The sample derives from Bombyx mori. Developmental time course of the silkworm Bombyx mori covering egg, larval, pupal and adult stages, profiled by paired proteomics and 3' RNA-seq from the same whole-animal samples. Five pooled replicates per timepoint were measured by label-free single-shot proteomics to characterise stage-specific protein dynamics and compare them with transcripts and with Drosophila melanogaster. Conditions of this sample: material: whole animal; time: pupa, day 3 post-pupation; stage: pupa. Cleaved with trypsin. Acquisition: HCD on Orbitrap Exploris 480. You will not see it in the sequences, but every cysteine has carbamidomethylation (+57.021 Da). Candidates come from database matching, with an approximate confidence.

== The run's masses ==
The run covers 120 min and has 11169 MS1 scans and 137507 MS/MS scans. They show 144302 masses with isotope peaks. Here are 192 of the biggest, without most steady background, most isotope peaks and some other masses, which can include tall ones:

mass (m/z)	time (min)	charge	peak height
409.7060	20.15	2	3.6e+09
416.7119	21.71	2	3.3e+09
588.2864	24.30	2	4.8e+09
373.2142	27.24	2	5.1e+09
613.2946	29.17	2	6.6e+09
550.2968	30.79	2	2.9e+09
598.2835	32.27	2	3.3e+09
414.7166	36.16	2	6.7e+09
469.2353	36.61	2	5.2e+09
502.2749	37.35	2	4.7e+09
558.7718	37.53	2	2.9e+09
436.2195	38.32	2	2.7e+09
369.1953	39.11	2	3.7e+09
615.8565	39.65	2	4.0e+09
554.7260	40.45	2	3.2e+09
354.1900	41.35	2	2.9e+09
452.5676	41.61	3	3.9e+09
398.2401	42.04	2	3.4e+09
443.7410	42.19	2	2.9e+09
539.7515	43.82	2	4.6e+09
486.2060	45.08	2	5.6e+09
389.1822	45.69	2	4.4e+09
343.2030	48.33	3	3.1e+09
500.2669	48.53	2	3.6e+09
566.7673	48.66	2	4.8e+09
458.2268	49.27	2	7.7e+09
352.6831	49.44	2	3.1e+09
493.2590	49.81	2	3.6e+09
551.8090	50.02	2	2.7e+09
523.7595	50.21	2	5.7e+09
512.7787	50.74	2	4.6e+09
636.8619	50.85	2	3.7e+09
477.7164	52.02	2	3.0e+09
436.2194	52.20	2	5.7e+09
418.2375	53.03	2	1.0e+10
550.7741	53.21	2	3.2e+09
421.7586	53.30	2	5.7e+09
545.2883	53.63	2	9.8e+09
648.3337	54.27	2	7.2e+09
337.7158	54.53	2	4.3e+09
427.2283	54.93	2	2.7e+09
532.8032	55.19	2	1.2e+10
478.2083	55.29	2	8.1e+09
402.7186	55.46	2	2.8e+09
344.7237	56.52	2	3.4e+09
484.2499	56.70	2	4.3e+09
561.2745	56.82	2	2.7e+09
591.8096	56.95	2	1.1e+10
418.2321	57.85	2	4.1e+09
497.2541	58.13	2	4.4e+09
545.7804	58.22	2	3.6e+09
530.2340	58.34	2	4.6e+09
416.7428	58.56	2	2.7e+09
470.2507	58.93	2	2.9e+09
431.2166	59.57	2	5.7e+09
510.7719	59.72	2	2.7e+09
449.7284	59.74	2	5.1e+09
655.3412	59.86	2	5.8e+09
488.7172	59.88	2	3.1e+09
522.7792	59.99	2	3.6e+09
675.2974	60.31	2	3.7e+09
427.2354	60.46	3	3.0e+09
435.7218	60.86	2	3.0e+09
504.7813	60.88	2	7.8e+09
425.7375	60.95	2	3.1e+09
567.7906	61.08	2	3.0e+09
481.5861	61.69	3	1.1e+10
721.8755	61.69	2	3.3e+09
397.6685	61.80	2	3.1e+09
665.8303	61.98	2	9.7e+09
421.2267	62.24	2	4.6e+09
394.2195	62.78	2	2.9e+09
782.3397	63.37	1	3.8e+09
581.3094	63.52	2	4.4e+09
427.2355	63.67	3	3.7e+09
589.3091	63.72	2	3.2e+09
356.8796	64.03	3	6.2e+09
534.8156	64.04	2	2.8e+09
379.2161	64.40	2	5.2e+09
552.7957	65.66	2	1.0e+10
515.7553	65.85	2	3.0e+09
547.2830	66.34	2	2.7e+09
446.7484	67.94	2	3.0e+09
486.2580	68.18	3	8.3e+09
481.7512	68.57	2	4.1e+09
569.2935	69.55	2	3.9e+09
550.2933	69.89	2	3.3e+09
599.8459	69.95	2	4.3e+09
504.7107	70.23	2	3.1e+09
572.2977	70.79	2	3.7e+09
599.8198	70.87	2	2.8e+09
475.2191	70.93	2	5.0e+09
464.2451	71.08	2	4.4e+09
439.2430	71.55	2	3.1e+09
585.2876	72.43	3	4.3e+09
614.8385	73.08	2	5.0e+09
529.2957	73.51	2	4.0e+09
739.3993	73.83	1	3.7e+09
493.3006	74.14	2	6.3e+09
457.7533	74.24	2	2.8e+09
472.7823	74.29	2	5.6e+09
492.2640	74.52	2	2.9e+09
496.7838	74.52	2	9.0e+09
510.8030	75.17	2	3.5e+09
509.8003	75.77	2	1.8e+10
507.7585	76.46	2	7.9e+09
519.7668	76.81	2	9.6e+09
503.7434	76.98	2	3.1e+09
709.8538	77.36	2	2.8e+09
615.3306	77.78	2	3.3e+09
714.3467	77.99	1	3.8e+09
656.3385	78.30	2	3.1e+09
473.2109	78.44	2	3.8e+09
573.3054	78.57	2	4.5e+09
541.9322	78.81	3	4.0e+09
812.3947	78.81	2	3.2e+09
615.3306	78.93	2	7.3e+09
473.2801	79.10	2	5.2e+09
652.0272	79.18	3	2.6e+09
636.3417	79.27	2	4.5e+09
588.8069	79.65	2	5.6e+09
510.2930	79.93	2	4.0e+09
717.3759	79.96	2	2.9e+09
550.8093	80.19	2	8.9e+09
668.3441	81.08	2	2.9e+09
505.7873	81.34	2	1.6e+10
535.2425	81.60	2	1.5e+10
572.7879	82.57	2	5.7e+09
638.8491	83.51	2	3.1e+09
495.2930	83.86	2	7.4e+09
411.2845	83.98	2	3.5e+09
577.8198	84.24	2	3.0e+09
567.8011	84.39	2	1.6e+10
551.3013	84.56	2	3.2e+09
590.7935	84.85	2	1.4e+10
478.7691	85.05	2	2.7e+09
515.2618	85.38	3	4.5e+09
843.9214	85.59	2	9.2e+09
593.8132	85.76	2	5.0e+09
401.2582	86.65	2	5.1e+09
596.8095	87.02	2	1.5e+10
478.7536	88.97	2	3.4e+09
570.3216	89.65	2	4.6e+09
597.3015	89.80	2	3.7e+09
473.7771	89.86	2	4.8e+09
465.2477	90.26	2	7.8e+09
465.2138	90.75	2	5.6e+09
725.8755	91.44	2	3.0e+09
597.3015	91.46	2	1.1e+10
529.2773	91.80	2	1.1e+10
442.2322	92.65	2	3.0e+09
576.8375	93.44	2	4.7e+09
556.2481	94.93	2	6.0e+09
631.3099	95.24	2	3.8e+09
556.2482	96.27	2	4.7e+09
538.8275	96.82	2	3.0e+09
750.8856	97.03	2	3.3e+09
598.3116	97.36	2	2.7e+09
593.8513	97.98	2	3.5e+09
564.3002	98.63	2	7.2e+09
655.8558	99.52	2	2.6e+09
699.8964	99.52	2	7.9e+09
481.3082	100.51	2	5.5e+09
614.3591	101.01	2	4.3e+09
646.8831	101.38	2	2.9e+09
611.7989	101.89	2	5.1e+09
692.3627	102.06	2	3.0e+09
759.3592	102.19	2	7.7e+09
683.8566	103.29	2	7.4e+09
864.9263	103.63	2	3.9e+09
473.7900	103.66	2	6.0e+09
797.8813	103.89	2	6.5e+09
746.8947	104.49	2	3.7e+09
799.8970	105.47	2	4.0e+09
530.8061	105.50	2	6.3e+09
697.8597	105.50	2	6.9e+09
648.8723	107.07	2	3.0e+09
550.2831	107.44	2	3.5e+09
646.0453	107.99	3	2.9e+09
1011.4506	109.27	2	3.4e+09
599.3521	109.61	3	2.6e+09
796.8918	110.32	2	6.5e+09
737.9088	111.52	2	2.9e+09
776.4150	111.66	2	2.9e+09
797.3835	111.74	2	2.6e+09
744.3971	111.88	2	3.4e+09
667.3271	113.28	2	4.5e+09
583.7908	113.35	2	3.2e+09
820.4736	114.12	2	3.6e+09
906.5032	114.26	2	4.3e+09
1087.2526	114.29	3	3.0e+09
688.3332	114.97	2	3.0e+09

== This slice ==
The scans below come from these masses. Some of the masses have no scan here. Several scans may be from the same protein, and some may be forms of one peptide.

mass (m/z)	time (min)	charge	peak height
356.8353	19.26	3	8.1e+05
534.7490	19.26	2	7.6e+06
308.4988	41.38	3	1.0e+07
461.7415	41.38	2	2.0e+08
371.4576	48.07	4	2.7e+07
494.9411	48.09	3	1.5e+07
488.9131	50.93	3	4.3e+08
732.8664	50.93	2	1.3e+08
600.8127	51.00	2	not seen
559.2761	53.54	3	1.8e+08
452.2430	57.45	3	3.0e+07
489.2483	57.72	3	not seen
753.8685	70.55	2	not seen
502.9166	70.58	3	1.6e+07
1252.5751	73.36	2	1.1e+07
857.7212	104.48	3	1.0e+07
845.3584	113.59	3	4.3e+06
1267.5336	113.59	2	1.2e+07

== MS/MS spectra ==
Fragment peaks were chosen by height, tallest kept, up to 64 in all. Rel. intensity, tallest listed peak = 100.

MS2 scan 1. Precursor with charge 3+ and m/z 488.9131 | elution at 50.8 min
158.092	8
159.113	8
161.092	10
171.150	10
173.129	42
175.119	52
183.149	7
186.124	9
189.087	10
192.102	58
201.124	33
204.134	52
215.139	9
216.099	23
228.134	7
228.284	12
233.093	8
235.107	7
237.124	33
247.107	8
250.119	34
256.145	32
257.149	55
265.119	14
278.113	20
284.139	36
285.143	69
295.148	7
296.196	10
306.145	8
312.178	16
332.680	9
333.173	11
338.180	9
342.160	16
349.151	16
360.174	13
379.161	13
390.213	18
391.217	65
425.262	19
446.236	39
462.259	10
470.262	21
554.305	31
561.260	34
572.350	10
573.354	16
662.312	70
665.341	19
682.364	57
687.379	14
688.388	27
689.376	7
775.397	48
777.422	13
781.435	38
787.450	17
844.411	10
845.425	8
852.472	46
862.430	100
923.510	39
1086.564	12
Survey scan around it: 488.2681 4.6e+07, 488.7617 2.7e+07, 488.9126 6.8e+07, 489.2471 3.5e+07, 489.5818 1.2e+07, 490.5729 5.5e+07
Possible peptides: {"YTNYAAVQELHR": "99%"}
From: Very low-density lipoprotein receptor isoform 3 (Q1HQA4)
Labelled peaks:
mz,ion
158.092,y1-NH3
175.119,y1
237.124,a2
247.107,b2-H2O
265.119,b2
295.148,y2-NH3
306.145,internal YAA
312.178,y2
332.680,y5-H2O++
333.173,y5-NH3++
349.151,internal NYA
379.161,b3
391.217,y6++
425.262,y3
462.259,y8++
470.262,internal VQEL
554.305,y4
665.341,y5-NH3
682.364,y5
781.435,y6
852.472,y7
923.510,y8
1086.564,y9

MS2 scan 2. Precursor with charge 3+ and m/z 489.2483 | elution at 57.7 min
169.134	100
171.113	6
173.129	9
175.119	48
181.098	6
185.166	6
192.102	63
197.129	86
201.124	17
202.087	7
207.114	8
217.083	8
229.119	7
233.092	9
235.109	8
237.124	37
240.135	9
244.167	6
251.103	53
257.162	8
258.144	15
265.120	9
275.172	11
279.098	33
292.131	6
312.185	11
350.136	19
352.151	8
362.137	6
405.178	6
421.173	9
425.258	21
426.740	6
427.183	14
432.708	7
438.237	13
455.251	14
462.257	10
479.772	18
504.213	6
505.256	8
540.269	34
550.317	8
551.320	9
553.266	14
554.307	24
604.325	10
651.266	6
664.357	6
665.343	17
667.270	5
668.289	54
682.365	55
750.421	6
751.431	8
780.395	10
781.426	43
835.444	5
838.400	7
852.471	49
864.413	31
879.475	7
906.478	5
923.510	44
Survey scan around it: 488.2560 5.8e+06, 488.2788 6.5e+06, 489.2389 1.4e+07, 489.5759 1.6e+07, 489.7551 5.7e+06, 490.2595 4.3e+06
Possible peptides: {"YTNYAAVQELHR as its M+1 isotope": "99%"}
From: Very low-density lipoprotein receptor isoform 3 (Q1HQA4)
Labelled peaks:
mz,ion
175.119,y1
237.124,a2
265.120,b2
362.137,b3-NH3
425.258,y3
426.740,y7++
462.257,y8++
554.307,y4
664.357,y5-H2O
665.343,y5-NH3
667.270,b6-NH3
682.365,y5
781.426,y6
835.444,y7-NH3
852.471,y7
906.478,y8-NH3
923.510,y8

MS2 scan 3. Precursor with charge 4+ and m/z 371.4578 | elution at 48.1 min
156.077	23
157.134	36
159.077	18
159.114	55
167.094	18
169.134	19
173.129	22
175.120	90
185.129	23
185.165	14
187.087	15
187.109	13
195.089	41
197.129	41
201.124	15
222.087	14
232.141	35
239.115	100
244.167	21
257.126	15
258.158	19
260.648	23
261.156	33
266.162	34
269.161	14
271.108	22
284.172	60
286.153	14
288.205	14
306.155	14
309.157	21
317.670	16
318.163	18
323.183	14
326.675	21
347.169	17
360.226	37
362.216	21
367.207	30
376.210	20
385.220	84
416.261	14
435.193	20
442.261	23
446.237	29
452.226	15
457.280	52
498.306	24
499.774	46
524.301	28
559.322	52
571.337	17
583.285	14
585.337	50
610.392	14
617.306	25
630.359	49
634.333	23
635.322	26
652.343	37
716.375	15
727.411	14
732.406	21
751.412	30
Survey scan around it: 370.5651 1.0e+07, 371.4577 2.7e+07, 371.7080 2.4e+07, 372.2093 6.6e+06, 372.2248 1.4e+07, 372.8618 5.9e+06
Possible peptides: {"KGHEISVFSITHK": "99%"}
From: Very low-density lipoprotein receptor isoform 3 (Q1HQA4)
Labelled peaks:
mz,ion
266.162,y2-H2O
284.172,y2
306.155,b3-NH3
317.670,b6-H2O++
318.163,b6-NH3++
323.183,b3
326.675,b6++
367.207,y3-H2O
376.210,b7++
385.220,y3
446.237,b12+++
452.226,b4
498.306,y4
585.337,y5
634.333,b6-H2O
635.322,b6-NH3
652.343,b6
732.406,y6
751.412,b7

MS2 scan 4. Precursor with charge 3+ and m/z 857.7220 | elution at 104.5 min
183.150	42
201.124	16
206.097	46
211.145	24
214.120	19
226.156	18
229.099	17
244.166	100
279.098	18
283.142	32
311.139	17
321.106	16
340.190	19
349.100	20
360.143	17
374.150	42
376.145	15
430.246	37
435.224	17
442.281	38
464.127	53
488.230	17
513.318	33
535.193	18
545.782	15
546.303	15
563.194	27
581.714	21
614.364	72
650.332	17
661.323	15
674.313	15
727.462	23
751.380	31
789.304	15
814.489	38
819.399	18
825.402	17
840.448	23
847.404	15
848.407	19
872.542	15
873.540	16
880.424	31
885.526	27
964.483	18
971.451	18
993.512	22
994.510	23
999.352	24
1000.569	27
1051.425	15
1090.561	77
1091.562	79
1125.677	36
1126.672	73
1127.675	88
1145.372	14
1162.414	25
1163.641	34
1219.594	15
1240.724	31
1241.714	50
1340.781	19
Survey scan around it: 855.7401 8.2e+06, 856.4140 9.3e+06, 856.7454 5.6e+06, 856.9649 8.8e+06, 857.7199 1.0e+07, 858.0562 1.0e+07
Possible peptides: {"QFEM(+15.99)M(+15.99)GDQYFVYDASITAPLGR": "90%"}
From: Very low-density lipoprotein receptor isoform 3 (Q1HQA4)
Labelled peaks:
mz,ion
442.281,y4
513.318,y5
535.193,b4-NH3
614.364,y6
727.462,y7
814.489,y8
885.526,y9
999.352,b8
1145.372,b9-NH3
1162.414,b9

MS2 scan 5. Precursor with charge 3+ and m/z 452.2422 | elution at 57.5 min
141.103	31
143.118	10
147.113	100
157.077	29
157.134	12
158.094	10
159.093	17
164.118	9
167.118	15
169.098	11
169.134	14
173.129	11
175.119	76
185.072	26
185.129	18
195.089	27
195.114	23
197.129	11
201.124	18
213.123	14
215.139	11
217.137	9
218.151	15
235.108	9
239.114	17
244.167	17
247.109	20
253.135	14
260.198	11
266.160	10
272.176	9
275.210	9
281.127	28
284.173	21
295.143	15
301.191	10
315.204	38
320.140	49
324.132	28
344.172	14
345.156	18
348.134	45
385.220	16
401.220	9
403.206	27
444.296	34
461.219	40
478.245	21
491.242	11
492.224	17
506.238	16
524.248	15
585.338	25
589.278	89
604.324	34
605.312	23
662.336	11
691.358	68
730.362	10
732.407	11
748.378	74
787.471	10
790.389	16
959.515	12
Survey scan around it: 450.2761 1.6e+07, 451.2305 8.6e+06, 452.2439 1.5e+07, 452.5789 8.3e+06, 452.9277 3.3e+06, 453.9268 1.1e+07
Compared with scan 3, the neutral mass is about 128.10 Da lighter. Shared peaks include scan 3's y2, y3, y5 and y6. Shifted by that mass: scan 3's b3 to 195.089 (b2 here), b4 to 324.132 (b3 here), b6 to 524.248 (b5 here).
Possible peptides: {"GHEISVFSITHK": "99%"}
From: Very low-density lipoprotein receptor isoform 3 (Q1HQA4)
Labelled peaks:
mz,ion
147.113,y1
195.089,b2
266.160,y2-H2O
284.173,y2
324.132,b3
385.220,y3
506.238,b5-H2O
524.248,b5
585.338,y5
605.312,b6-H2O
732.407,y6

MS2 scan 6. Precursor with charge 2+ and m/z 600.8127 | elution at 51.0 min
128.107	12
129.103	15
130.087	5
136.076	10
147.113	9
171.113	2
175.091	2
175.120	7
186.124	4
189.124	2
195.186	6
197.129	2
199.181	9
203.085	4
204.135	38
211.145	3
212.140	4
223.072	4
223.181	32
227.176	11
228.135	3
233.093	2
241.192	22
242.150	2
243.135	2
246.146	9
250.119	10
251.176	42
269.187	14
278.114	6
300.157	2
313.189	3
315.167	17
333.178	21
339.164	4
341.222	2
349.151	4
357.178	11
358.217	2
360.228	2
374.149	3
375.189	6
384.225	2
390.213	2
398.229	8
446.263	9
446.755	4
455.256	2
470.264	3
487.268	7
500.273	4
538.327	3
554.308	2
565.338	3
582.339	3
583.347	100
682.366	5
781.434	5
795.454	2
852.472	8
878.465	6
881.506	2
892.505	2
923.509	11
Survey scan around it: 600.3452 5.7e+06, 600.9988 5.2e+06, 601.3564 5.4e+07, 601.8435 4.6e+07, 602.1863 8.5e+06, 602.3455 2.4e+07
Against scan 1, this peptide measures about 264.11 Da lighter. Recurring here: scan 1's y1, y4, y5, y6, y7 and y8.
Possible peptides: {"NYAAVQELHR": "80%"}
From: Very low-density lipoprotein receptor isoform 3 (Q1HQA4), if the peptide is right
Labelled peaks:
mz,ion
136.076,Y immonium
175.120,y1
250.119,a2
278.114,b2
349.151,b3
554.308,y4
682.366,y5
781.434,y6
852.472,y7
923.509,y8

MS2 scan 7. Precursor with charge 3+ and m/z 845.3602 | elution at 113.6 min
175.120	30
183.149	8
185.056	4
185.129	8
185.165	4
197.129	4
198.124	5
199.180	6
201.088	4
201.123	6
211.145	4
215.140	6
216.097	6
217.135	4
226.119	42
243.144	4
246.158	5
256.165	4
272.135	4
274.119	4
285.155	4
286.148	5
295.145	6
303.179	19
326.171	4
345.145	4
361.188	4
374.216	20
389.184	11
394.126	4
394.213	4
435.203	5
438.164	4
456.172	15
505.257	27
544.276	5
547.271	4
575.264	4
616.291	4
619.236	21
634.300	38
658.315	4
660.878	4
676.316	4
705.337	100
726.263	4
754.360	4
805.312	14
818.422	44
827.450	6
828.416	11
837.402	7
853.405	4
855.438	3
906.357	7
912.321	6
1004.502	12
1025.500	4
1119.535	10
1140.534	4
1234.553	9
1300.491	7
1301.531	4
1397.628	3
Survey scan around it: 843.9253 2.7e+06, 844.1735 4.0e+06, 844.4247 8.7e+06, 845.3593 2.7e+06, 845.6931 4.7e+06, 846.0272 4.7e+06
Possible peptides: {"DDPQYWTSGSYDDWLAEMAGAR": "99%"}
From: Very low-density lipoprotein receptor isoform 3 (Q1HQA4)
Labelled peaks:
mz,ion
175.120,y1
185.129,internal LA
198.124,internal PQ-CO
201.088,internal AE
226.119,internal PQ
246.158,y2
286.148,y3-NH3
303.179,y3
374.216,y4
389.184,internal PQY
394.126,internal YDD
438.164,b4-H2O
456.172,b4
505.257,y5
575.264,internal PQYW
616.291,y6-H2O
619.236,b5
634.300,y6
705.337,y7
805.312,b6
818.422,y8
906.357,b7
1004.502,y9
1119.535,y10
1234.553,y11
1397.628,y12

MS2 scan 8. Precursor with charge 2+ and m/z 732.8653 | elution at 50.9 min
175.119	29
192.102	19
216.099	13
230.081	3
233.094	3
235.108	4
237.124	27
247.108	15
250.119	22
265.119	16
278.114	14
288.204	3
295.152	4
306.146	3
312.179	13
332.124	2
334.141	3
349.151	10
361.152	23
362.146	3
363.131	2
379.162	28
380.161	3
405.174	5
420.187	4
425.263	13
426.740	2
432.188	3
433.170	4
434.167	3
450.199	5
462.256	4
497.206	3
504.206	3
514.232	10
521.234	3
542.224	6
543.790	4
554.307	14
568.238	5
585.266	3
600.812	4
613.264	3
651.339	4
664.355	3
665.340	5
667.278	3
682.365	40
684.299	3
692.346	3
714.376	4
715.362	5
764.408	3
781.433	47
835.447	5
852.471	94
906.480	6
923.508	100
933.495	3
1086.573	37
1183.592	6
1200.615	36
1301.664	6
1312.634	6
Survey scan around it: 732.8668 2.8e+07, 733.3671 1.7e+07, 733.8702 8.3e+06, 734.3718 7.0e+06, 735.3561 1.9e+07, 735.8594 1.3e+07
The same neutral mass as scan 1, in a different charge state and at about the same time. The peaks in common include scan 1's y3, y4, y5, y6, y7, y8, y8++ and y9.
Possible peptides: {"YTNYAAVQELHR": "99%"}
From: Very low-density lipoprotein receptor isoform 3 (Q1HQA4)
Labelled peaks:
mz,ion
175.119,y1
216.099,internal TN
235.108,internal YA
237.124,a2
247.108,b2-H2O
250.119,internal NY-CO
265.119,b2
278.114,internal NY
295.152,y2-NH3
306.146,internal YAA
312.179,y2
349.151,internal NYA
361.152,b3-H2O
379.162,b3
420.187,internal NYAA
425.263,y3
426.740,y7++
450.199,internal TNYA
462.256,y8++
514.232,a4
542.224,b4
543.790,y9++
554.307,y4
585.266,a5
600.812,y10++
613.264,b5
651.339,y11++
664.355,y5-H2O
665.340,y5-NH3
667.278,b6-NH3
682.365,y5
684.299,b6
764.408,y6-NH3
781.433,y6
835.447,y7-NH3
852.471,y7
906.480,y8-NH3
923.508,y8
1086.573,y9
1183.592,y10-NH3
1200.615,y10
1301.664,y11

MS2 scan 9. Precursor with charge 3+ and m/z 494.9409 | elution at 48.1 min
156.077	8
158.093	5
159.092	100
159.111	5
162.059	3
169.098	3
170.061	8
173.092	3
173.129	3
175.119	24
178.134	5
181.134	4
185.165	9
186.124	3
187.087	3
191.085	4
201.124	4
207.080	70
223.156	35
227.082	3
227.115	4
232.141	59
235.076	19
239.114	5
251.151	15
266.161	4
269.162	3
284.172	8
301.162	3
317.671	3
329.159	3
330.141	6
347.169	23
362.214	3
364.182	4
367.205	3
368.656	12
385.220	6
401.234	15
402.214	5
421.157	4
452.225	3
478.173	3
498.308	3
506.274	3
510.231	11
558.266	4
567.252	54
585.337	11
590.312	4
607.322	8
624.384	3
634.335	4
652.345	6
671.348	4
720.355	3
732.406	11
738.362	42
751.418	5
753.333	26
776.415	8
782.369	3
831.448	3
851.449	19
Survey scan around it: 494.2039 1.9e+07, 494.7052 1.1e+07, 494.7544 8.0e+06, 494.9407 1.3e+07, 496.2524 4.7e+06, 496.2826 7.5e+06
Same neutral mass as scan 3, in a different charge state and at about the same time. The peaks in common include scan 3's b4, b6, b7, y2, y3, y4, y5 and y6.
Possible peptides: {"KGHEISVFSITHK": "90%"}
From: Very low-density lipoprotein receptor isoform 3 (Q1HQA4)
Labelled peaks:
mz,ion
169.098,b2-NH3
186.124,b2
266.161,y2-H2O
284.172,y2
317.671,b6-H2O++
367.205,y3-H2O
385.220,y3
452.225,b4
498.308,y4
585.337,y5
634.335,b6-H2O
652.345,b6
732.406,y6
751.418,b7

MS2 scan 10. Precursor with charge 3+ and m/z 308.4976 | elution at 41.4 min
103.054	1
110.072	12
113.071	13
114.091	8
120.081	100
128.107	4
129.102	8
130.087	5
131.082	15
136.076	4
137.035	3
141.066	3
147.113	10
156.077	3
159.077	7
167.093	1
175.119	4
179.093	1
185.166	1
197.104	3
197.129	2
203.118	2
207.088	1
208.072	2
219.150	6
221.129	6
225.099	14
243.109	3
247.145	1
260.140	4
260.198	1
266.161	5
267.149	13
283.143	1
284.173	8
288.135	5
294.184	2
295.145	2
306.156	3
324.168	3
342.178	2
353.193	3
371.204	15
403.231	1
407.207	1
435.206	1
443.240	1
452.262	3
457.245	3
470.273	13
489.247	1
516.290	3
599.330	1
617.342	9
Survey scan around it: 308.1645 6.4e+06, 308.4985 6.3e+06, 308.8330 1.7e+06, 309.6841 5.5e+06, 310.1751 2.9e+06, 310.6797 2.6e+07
Possible peptides: {"GTFFVSHK as its M+1 isotope": "99%"}
From: Very low-density lipoprotein receptor isoform 3 (Q1HQA4)
Labelled peaks:
mz,ion
110.072,H immonium
120.081,F immonium
129.102,y1-H2O
130.087,y1-NH3
131.082,a2
141.066,b2-H2O
147.113,y1
159.077,b2
197.104,internal SH-CO
207.088,internal SH-H2O
219.150,internal FV-CO
225.099,internal SH
247.145,internal FV
266.161,y2-H2O
267.149,y2-NH3
284.173,y2
288.135,b3-H2O
295.145,internal FF
306.156,internal VSH-H2O
324.168,internal VSH
353.193,y3-H2O
371.204,y3
435.206,b4-H2O
452.262,y4-H2O
470.273,y4
599.330,y5-H2O
617.342,y5

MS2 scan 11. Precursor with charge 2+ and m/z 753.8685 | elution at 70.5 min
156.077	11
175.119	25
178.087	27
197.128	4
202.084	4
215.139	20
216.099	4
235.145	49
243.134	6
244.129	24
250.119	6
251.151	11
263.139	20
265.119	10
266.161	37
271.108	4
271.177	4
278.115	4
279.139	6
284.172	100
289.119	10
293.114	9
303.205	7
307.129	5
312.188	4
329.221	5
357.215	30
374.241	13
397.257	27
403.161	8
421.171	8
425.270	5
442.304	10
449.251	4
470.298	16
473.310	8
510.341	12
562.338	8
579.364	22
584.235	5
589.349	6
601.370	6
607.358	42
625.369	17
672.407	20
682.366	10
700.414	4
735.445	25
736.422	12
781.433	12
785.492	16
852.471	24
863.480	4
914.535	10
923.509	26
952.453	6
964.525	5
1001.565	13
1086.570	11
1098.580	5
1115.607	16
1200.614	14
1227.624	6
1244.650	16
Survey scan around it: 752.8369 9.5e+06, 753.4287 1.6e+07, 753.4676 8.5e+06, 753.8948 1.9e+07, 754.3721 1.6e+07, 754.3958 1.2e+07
Against scan 1, this peptide measures about 42.00 Da heavier. The peaks in common include scan 1's y1, y5, y6, y7, y8 and y9. Moved by the same mass: that scan's b2 to 307.129, b3 to 421.171.
Possible peptides: {"(+42.01)-YTNYAAVQELHR": "80%"}
From: Very low-density lipoprotein receptor isoform 3 (Q1HQA4), if the peptide is right
Labelled peaks:
mz,ion
175.119,y1
178.087,a1
289.119,b2-H2O
307.129,b2
403.161,b3-H2O
421.171,b3
584.235,b4
682.366,y5
781.433,y6
852.471,y7
923.509,y8
1086.570,y9
1200.614,y10

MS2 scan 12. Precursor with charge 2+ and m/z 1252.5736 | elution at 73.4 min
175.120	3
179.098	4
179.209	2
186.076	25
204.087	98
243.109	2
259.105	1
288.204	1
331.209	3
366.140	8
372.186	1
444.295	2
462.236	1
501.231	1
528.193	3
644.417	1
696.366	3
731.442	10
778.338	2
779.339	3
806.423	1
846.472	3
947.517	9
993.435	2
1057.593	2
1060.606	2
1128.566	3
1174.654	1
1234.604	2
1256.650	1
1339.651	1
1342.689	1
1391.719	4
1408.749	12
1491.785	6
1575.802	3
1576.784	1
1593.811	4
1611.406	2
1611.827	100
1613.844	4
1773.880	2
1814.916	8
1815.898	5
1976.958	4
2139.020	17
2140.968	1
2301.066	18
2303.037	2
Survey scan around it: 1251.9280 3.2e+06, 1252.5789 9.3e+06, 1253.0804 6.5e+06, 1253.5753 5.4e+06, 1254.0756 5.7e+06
Possible peptides: {"YAN(+1095.40)ITDSSIIGVR": "90%"}
From: Very low-density lipoprotein receptor isoform 3 (Q1HQA4)
Labelled peaks:
mz,ion
175.120,y1
186.076,HexNAc-H2O oxonium
204.087,HexNAc oxonium
331.209,y3
366.140,HexHexNAc oxonium
444.295,y4
462.236,b4
528.193,Hex2HexNAc oxonium
644.417,y6
731.442,y7
806.423,Y1++
846.472,y8
947.517,y9
1060.606,y10
1174.654,y11
1408.749,Y0
1611.827,Y1
1814.916,Y2
1976.958,Y3
2139.020,Y4
2301.066,Y5

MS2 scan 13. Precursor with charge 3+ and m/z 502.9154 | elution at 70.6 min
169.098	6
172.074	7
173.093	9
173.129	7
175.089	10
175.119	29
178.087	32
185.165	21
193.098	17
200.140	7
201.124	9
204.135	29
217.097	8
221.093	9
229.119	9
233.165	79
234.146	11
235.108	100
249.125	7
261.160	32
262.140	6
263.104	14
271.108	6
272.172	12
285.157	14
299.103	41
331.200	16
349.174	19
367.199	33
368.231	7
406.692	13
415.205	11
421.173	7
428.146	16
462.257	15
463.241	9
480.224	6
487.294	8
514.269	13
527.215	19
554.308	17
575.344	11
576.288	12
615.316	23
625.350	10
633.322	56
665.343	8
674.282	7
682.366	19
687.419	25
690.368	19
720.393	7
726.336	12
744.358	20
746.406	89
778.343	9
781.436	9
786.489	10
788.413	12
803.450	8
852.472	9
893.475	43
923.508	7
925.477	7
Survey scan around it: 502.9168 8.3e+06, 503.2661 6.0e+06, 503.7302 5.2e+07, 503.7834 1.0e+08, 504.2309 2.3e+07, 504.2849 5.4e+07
Possible peptides: {"(+42.01)-YTNYAAVQELHR": "35%"}
From: Very low-density lipoprotein receptor isoform 3 (Q1HQA4), if the peptide is right
Labelled peaks:
mz,ion
175.119,y1
178.087,a1
421.173,b3
462.257,y8++
554.308,y4
665.343,y5-NH3
682.366,y5
781.436,y6
852.472,y7
923.508,y8

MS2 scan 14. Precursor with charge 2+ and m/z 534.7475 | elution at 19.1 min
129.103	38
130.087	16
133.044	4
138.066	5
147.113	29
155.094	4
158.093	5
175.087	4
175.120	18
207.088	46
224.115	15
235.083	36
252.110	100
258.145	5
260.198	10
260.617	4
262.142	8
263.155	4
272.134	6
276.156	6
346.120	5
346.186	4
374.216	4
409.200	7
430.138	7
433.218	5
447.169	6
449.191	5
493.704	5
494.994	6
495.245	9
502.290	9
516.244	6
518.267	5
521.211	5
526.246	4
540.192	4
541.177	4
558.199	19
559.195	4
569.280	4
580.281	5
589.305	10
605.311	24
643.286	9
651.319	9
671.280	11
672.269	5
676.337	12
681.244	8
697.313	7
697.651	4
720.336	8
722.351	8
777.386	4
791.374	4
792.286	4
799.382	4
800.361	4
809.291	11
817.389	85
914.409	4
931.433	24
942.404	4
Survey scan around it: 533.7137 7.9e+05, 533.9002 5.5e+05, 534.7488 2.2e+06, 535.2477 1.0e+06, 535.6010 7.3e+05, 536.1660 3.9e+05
Possible peptides: {"HNPN(+0.98)GCQIK": "99%"}
From: Very low-density lipoprotein receptor isoform 3 (Q1HQA4)
Labelled peaks:
mz,ion
129.103,y1-H2O
130.087,y1-NH3
133.044,C(cam) immonium
147.113,y1
224.115,a2
235.083,b2-NH3
252.110,b2
260.198,y2
346.120,internal GCQ
409.200,y7++
430.138,internal PN(+0.98)GC
521.211,b5
558.199,internal PN(+0.98)GCQ
605.311,y5
671.280,internal PN(+0.98)GCQI
681.244,b6
720.336,y6
800.361,y7-NH3
817.389,y7
914.409,y8-NH3
931.433,y8

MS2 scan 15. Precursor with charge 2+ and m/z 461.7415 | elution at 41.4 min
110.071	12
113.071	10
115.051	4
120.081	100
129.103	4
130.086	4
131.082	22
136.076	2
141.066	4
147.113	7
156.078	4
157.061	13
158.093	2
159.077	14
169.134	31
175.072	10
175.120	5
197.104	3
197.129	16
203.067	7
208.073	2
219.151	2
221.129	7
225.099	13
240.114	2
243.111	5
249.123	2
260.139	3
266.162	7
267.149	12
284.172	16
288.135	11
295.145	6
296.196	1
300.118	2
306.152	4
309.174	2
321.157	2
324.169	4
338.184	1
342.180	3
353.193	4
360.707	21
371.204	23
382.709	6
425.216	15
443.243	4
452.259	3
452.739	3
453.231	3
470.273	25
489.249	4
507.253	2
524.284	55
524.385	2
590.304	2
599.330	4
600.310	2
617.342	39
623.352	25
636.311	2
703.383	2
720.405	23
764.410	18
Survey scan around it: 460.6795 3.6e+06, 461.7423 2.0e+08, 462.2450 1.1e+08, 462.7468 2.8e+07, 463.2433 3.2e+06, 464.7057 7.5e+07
Possible peptides: {"GTFFVSHK": "99%"}
From: Very low-density lipoprotein receptor isoform 3 (Q1HQA4)
Labelled peaks:
mz,ion
110.071,H immonium
120.081,F immonium
129.103,y1-H2O
130.086,y1-NH3
131.082,a2
141.066,b2-H2O
147.113,y1
159.077,b2
197.104,internal SH-CO
221.129,internal TF-CO
225.099,internal SH
249.123,internal TF
266.162,y2-H2O
267.149,y2-NH3
284.172,y2
288.135,b3-H2O
295.145,internal FF
309.174,y5++
324.169,internal VSH
353.193,y3-H2O
371.204,y3
382.709,y6++
452.259,y4-H2O
452.739,precursor-H2O++
453.231,precursor-NH3++
470.273,y4
599.330,y5-H2O
600.310,y5-NH3
617.342,y5
764.410,y6
Another precursor seems to contribute: SDPVVSYR/2 at m/z 461.74, with y1 175.120, b2 203.067, b3 300.118, y2 338.184, y3 425.216, y4 524.284, y5 623.352, y6 720.405

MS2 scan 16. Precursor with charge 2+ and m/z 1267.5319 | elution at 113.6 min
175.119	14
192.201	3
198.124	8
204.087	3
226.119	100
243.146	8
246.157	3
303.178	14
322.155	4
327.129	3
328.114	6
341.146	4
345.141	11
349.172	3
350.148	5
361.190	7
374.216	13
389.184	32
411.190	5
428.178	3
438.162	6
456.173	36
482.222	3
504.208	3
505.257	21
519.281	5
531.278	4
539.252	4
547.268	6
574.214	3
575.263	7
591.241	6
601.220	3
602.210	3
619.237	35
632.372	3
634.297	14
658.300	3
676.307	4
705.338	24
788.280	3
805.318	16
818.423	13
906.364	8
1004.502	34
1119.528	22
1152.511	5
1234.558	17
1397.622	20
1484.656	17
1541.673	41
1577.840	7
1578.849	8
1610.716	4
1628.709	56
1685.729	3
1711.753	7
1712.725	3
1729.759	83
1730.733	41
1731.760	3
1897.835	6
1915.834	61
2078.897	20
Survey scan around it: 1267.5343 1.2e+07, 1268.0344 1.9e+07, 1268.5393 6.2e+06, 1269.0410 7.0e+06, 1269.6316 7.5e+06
The same neutral mass as scan 7, at another charge and at about the same time. Shared peaks include that scan's y5, y6, y7, y8, y9, y10, y11 and y12.
Possible peptides: {"DDPQYWTSGSYDDWLAEMAGAR": "99%"}
From: Very low-density lipoprotein receptor isoform 3 (Q1HQA4)
Labelled peaks:
mz,ion
175.119,y1
198.124,internal PQ-CO
226.119,internal PQ
246.157,y2
303.178,y3
322.155,internal YW-CO
328.114,b3
341.146,internal DPQ
350.148,internal YW
374.216,y4
389.184,internal PQY
428.178,a4
438.162,b4-H2O
456.173,b4
504.208,internal DPQY
505.257,y5
575.263,internal PQYW
591.241,a5
602.210,b5-NH3
619.237,b5
634.297,y6
676.307,internal PQYWT
705.338,y7
805.318,b6
818.423,y8
906.364,b7
1004.502,y9
1119.528,y10
1152.511,y20++
1234.558,y11
1397.622,y12
1484.656,y13
1541.673,y14
1628.709,y15
1711.753,y16-H2O
1712.725,y16-NH3
1729.759,y16
1897.835,y17-H2O
1915.834,y17
2078.897,y18

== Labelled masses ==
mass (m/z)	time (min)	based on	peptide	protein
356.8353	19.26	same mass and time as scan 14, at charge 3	HNPN(+0.98)GCQIK	Very low-density lipoprotein receptor isoform 3 (Q1HQA4)
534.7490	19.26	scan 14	HNPN(+0.98)GCQIK	Very low-density lipoprotein receptor isoform 3 (Q1HQA4)
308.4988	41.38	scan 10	GTFFVSHK as its M+1 isotope	Very low-density lipoprotein receptor isoform 3 (Q1HQA4)
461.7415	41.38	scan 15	GTFFVSHK	Very low-density lipoprotein receptor isoform 3 (Q1HQA4)
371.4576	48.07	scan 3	KGHEISVFSITHK	Very low-density lipoprotein receptor isoform 3 (Q1HQA4)
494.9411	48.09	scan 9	KGHEISVFSITHK	Very low-density lipoprotein receptor isoform 3 (Q1HQA4)
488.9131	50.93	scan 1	YTNYAAVQELHR	Very low-density lipoprotein receptor isoform 3 (Q1HQA4)
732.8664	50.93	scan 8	YTNYAAVQELHR	Very low-density lipoprotein receptor isoform 3 (Q1HQA4)
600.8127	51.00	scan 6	NYAAVQELHR (uncertain)	Very low-density lipoprotein receptor isoform 3 (Q1HQA4), if the peptide is right
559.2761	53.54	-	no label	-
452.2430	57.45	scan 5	GHEISVFSITHK	Very low-density lipoprotein receptor isoform 3 (Q1HQA4)
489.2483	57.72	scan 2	YTNYAAVQELHR as its M+1 isotope	Very low-density lipoprotein receptor isoform 3 (Q1HQA4)
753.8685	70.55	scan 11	(+42.01)-YTNYAAVQELHR (uncertain)	Very low-density lipoprotein receptor isoform 3 (Q1HQA4), if the peptide is right
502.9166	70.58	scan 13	(+42.01)-YTNYAAVQELHR (only a guess)	Very low-density lipoprotein receptor isoform 3 (Q1HQA4), if the peptide is right
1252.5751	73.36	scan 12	YAN(+1095.40)ITDSSIIGVR	Very low-density lipoprotein receptor isoform 3 (Q1HQA4)
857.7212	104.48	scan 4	QFEM(+15.99)M(+15.99)GDQYFVYDASITAPLGR	Very low-density lipoprotein receptor isoform 3 (Q1HQA4)
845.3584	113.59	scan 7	DDPQYWTSGSYDDWLAEMAGAR	Very low-density lipoprotein receptor isoform 3 (Q1HQA4)
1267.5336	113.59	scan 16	DDPQYWTSGSYDDWLAEMAGAR	Very low-density lipoprotein receptor isoform 3 (Q1HQA4)

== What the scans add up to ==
- Scans 1, 2, 3, 4, 5, 7, 8, 9, 10, 12, 14, 15 and 16: 8 peptides of Very low-density lipoprotein receptor isoform 3 (Q1HQA4). These scans cover residues 227-290, 296-308 and 319-340 of its 544 residues. Scans 6, 11 and 13 may belong here too.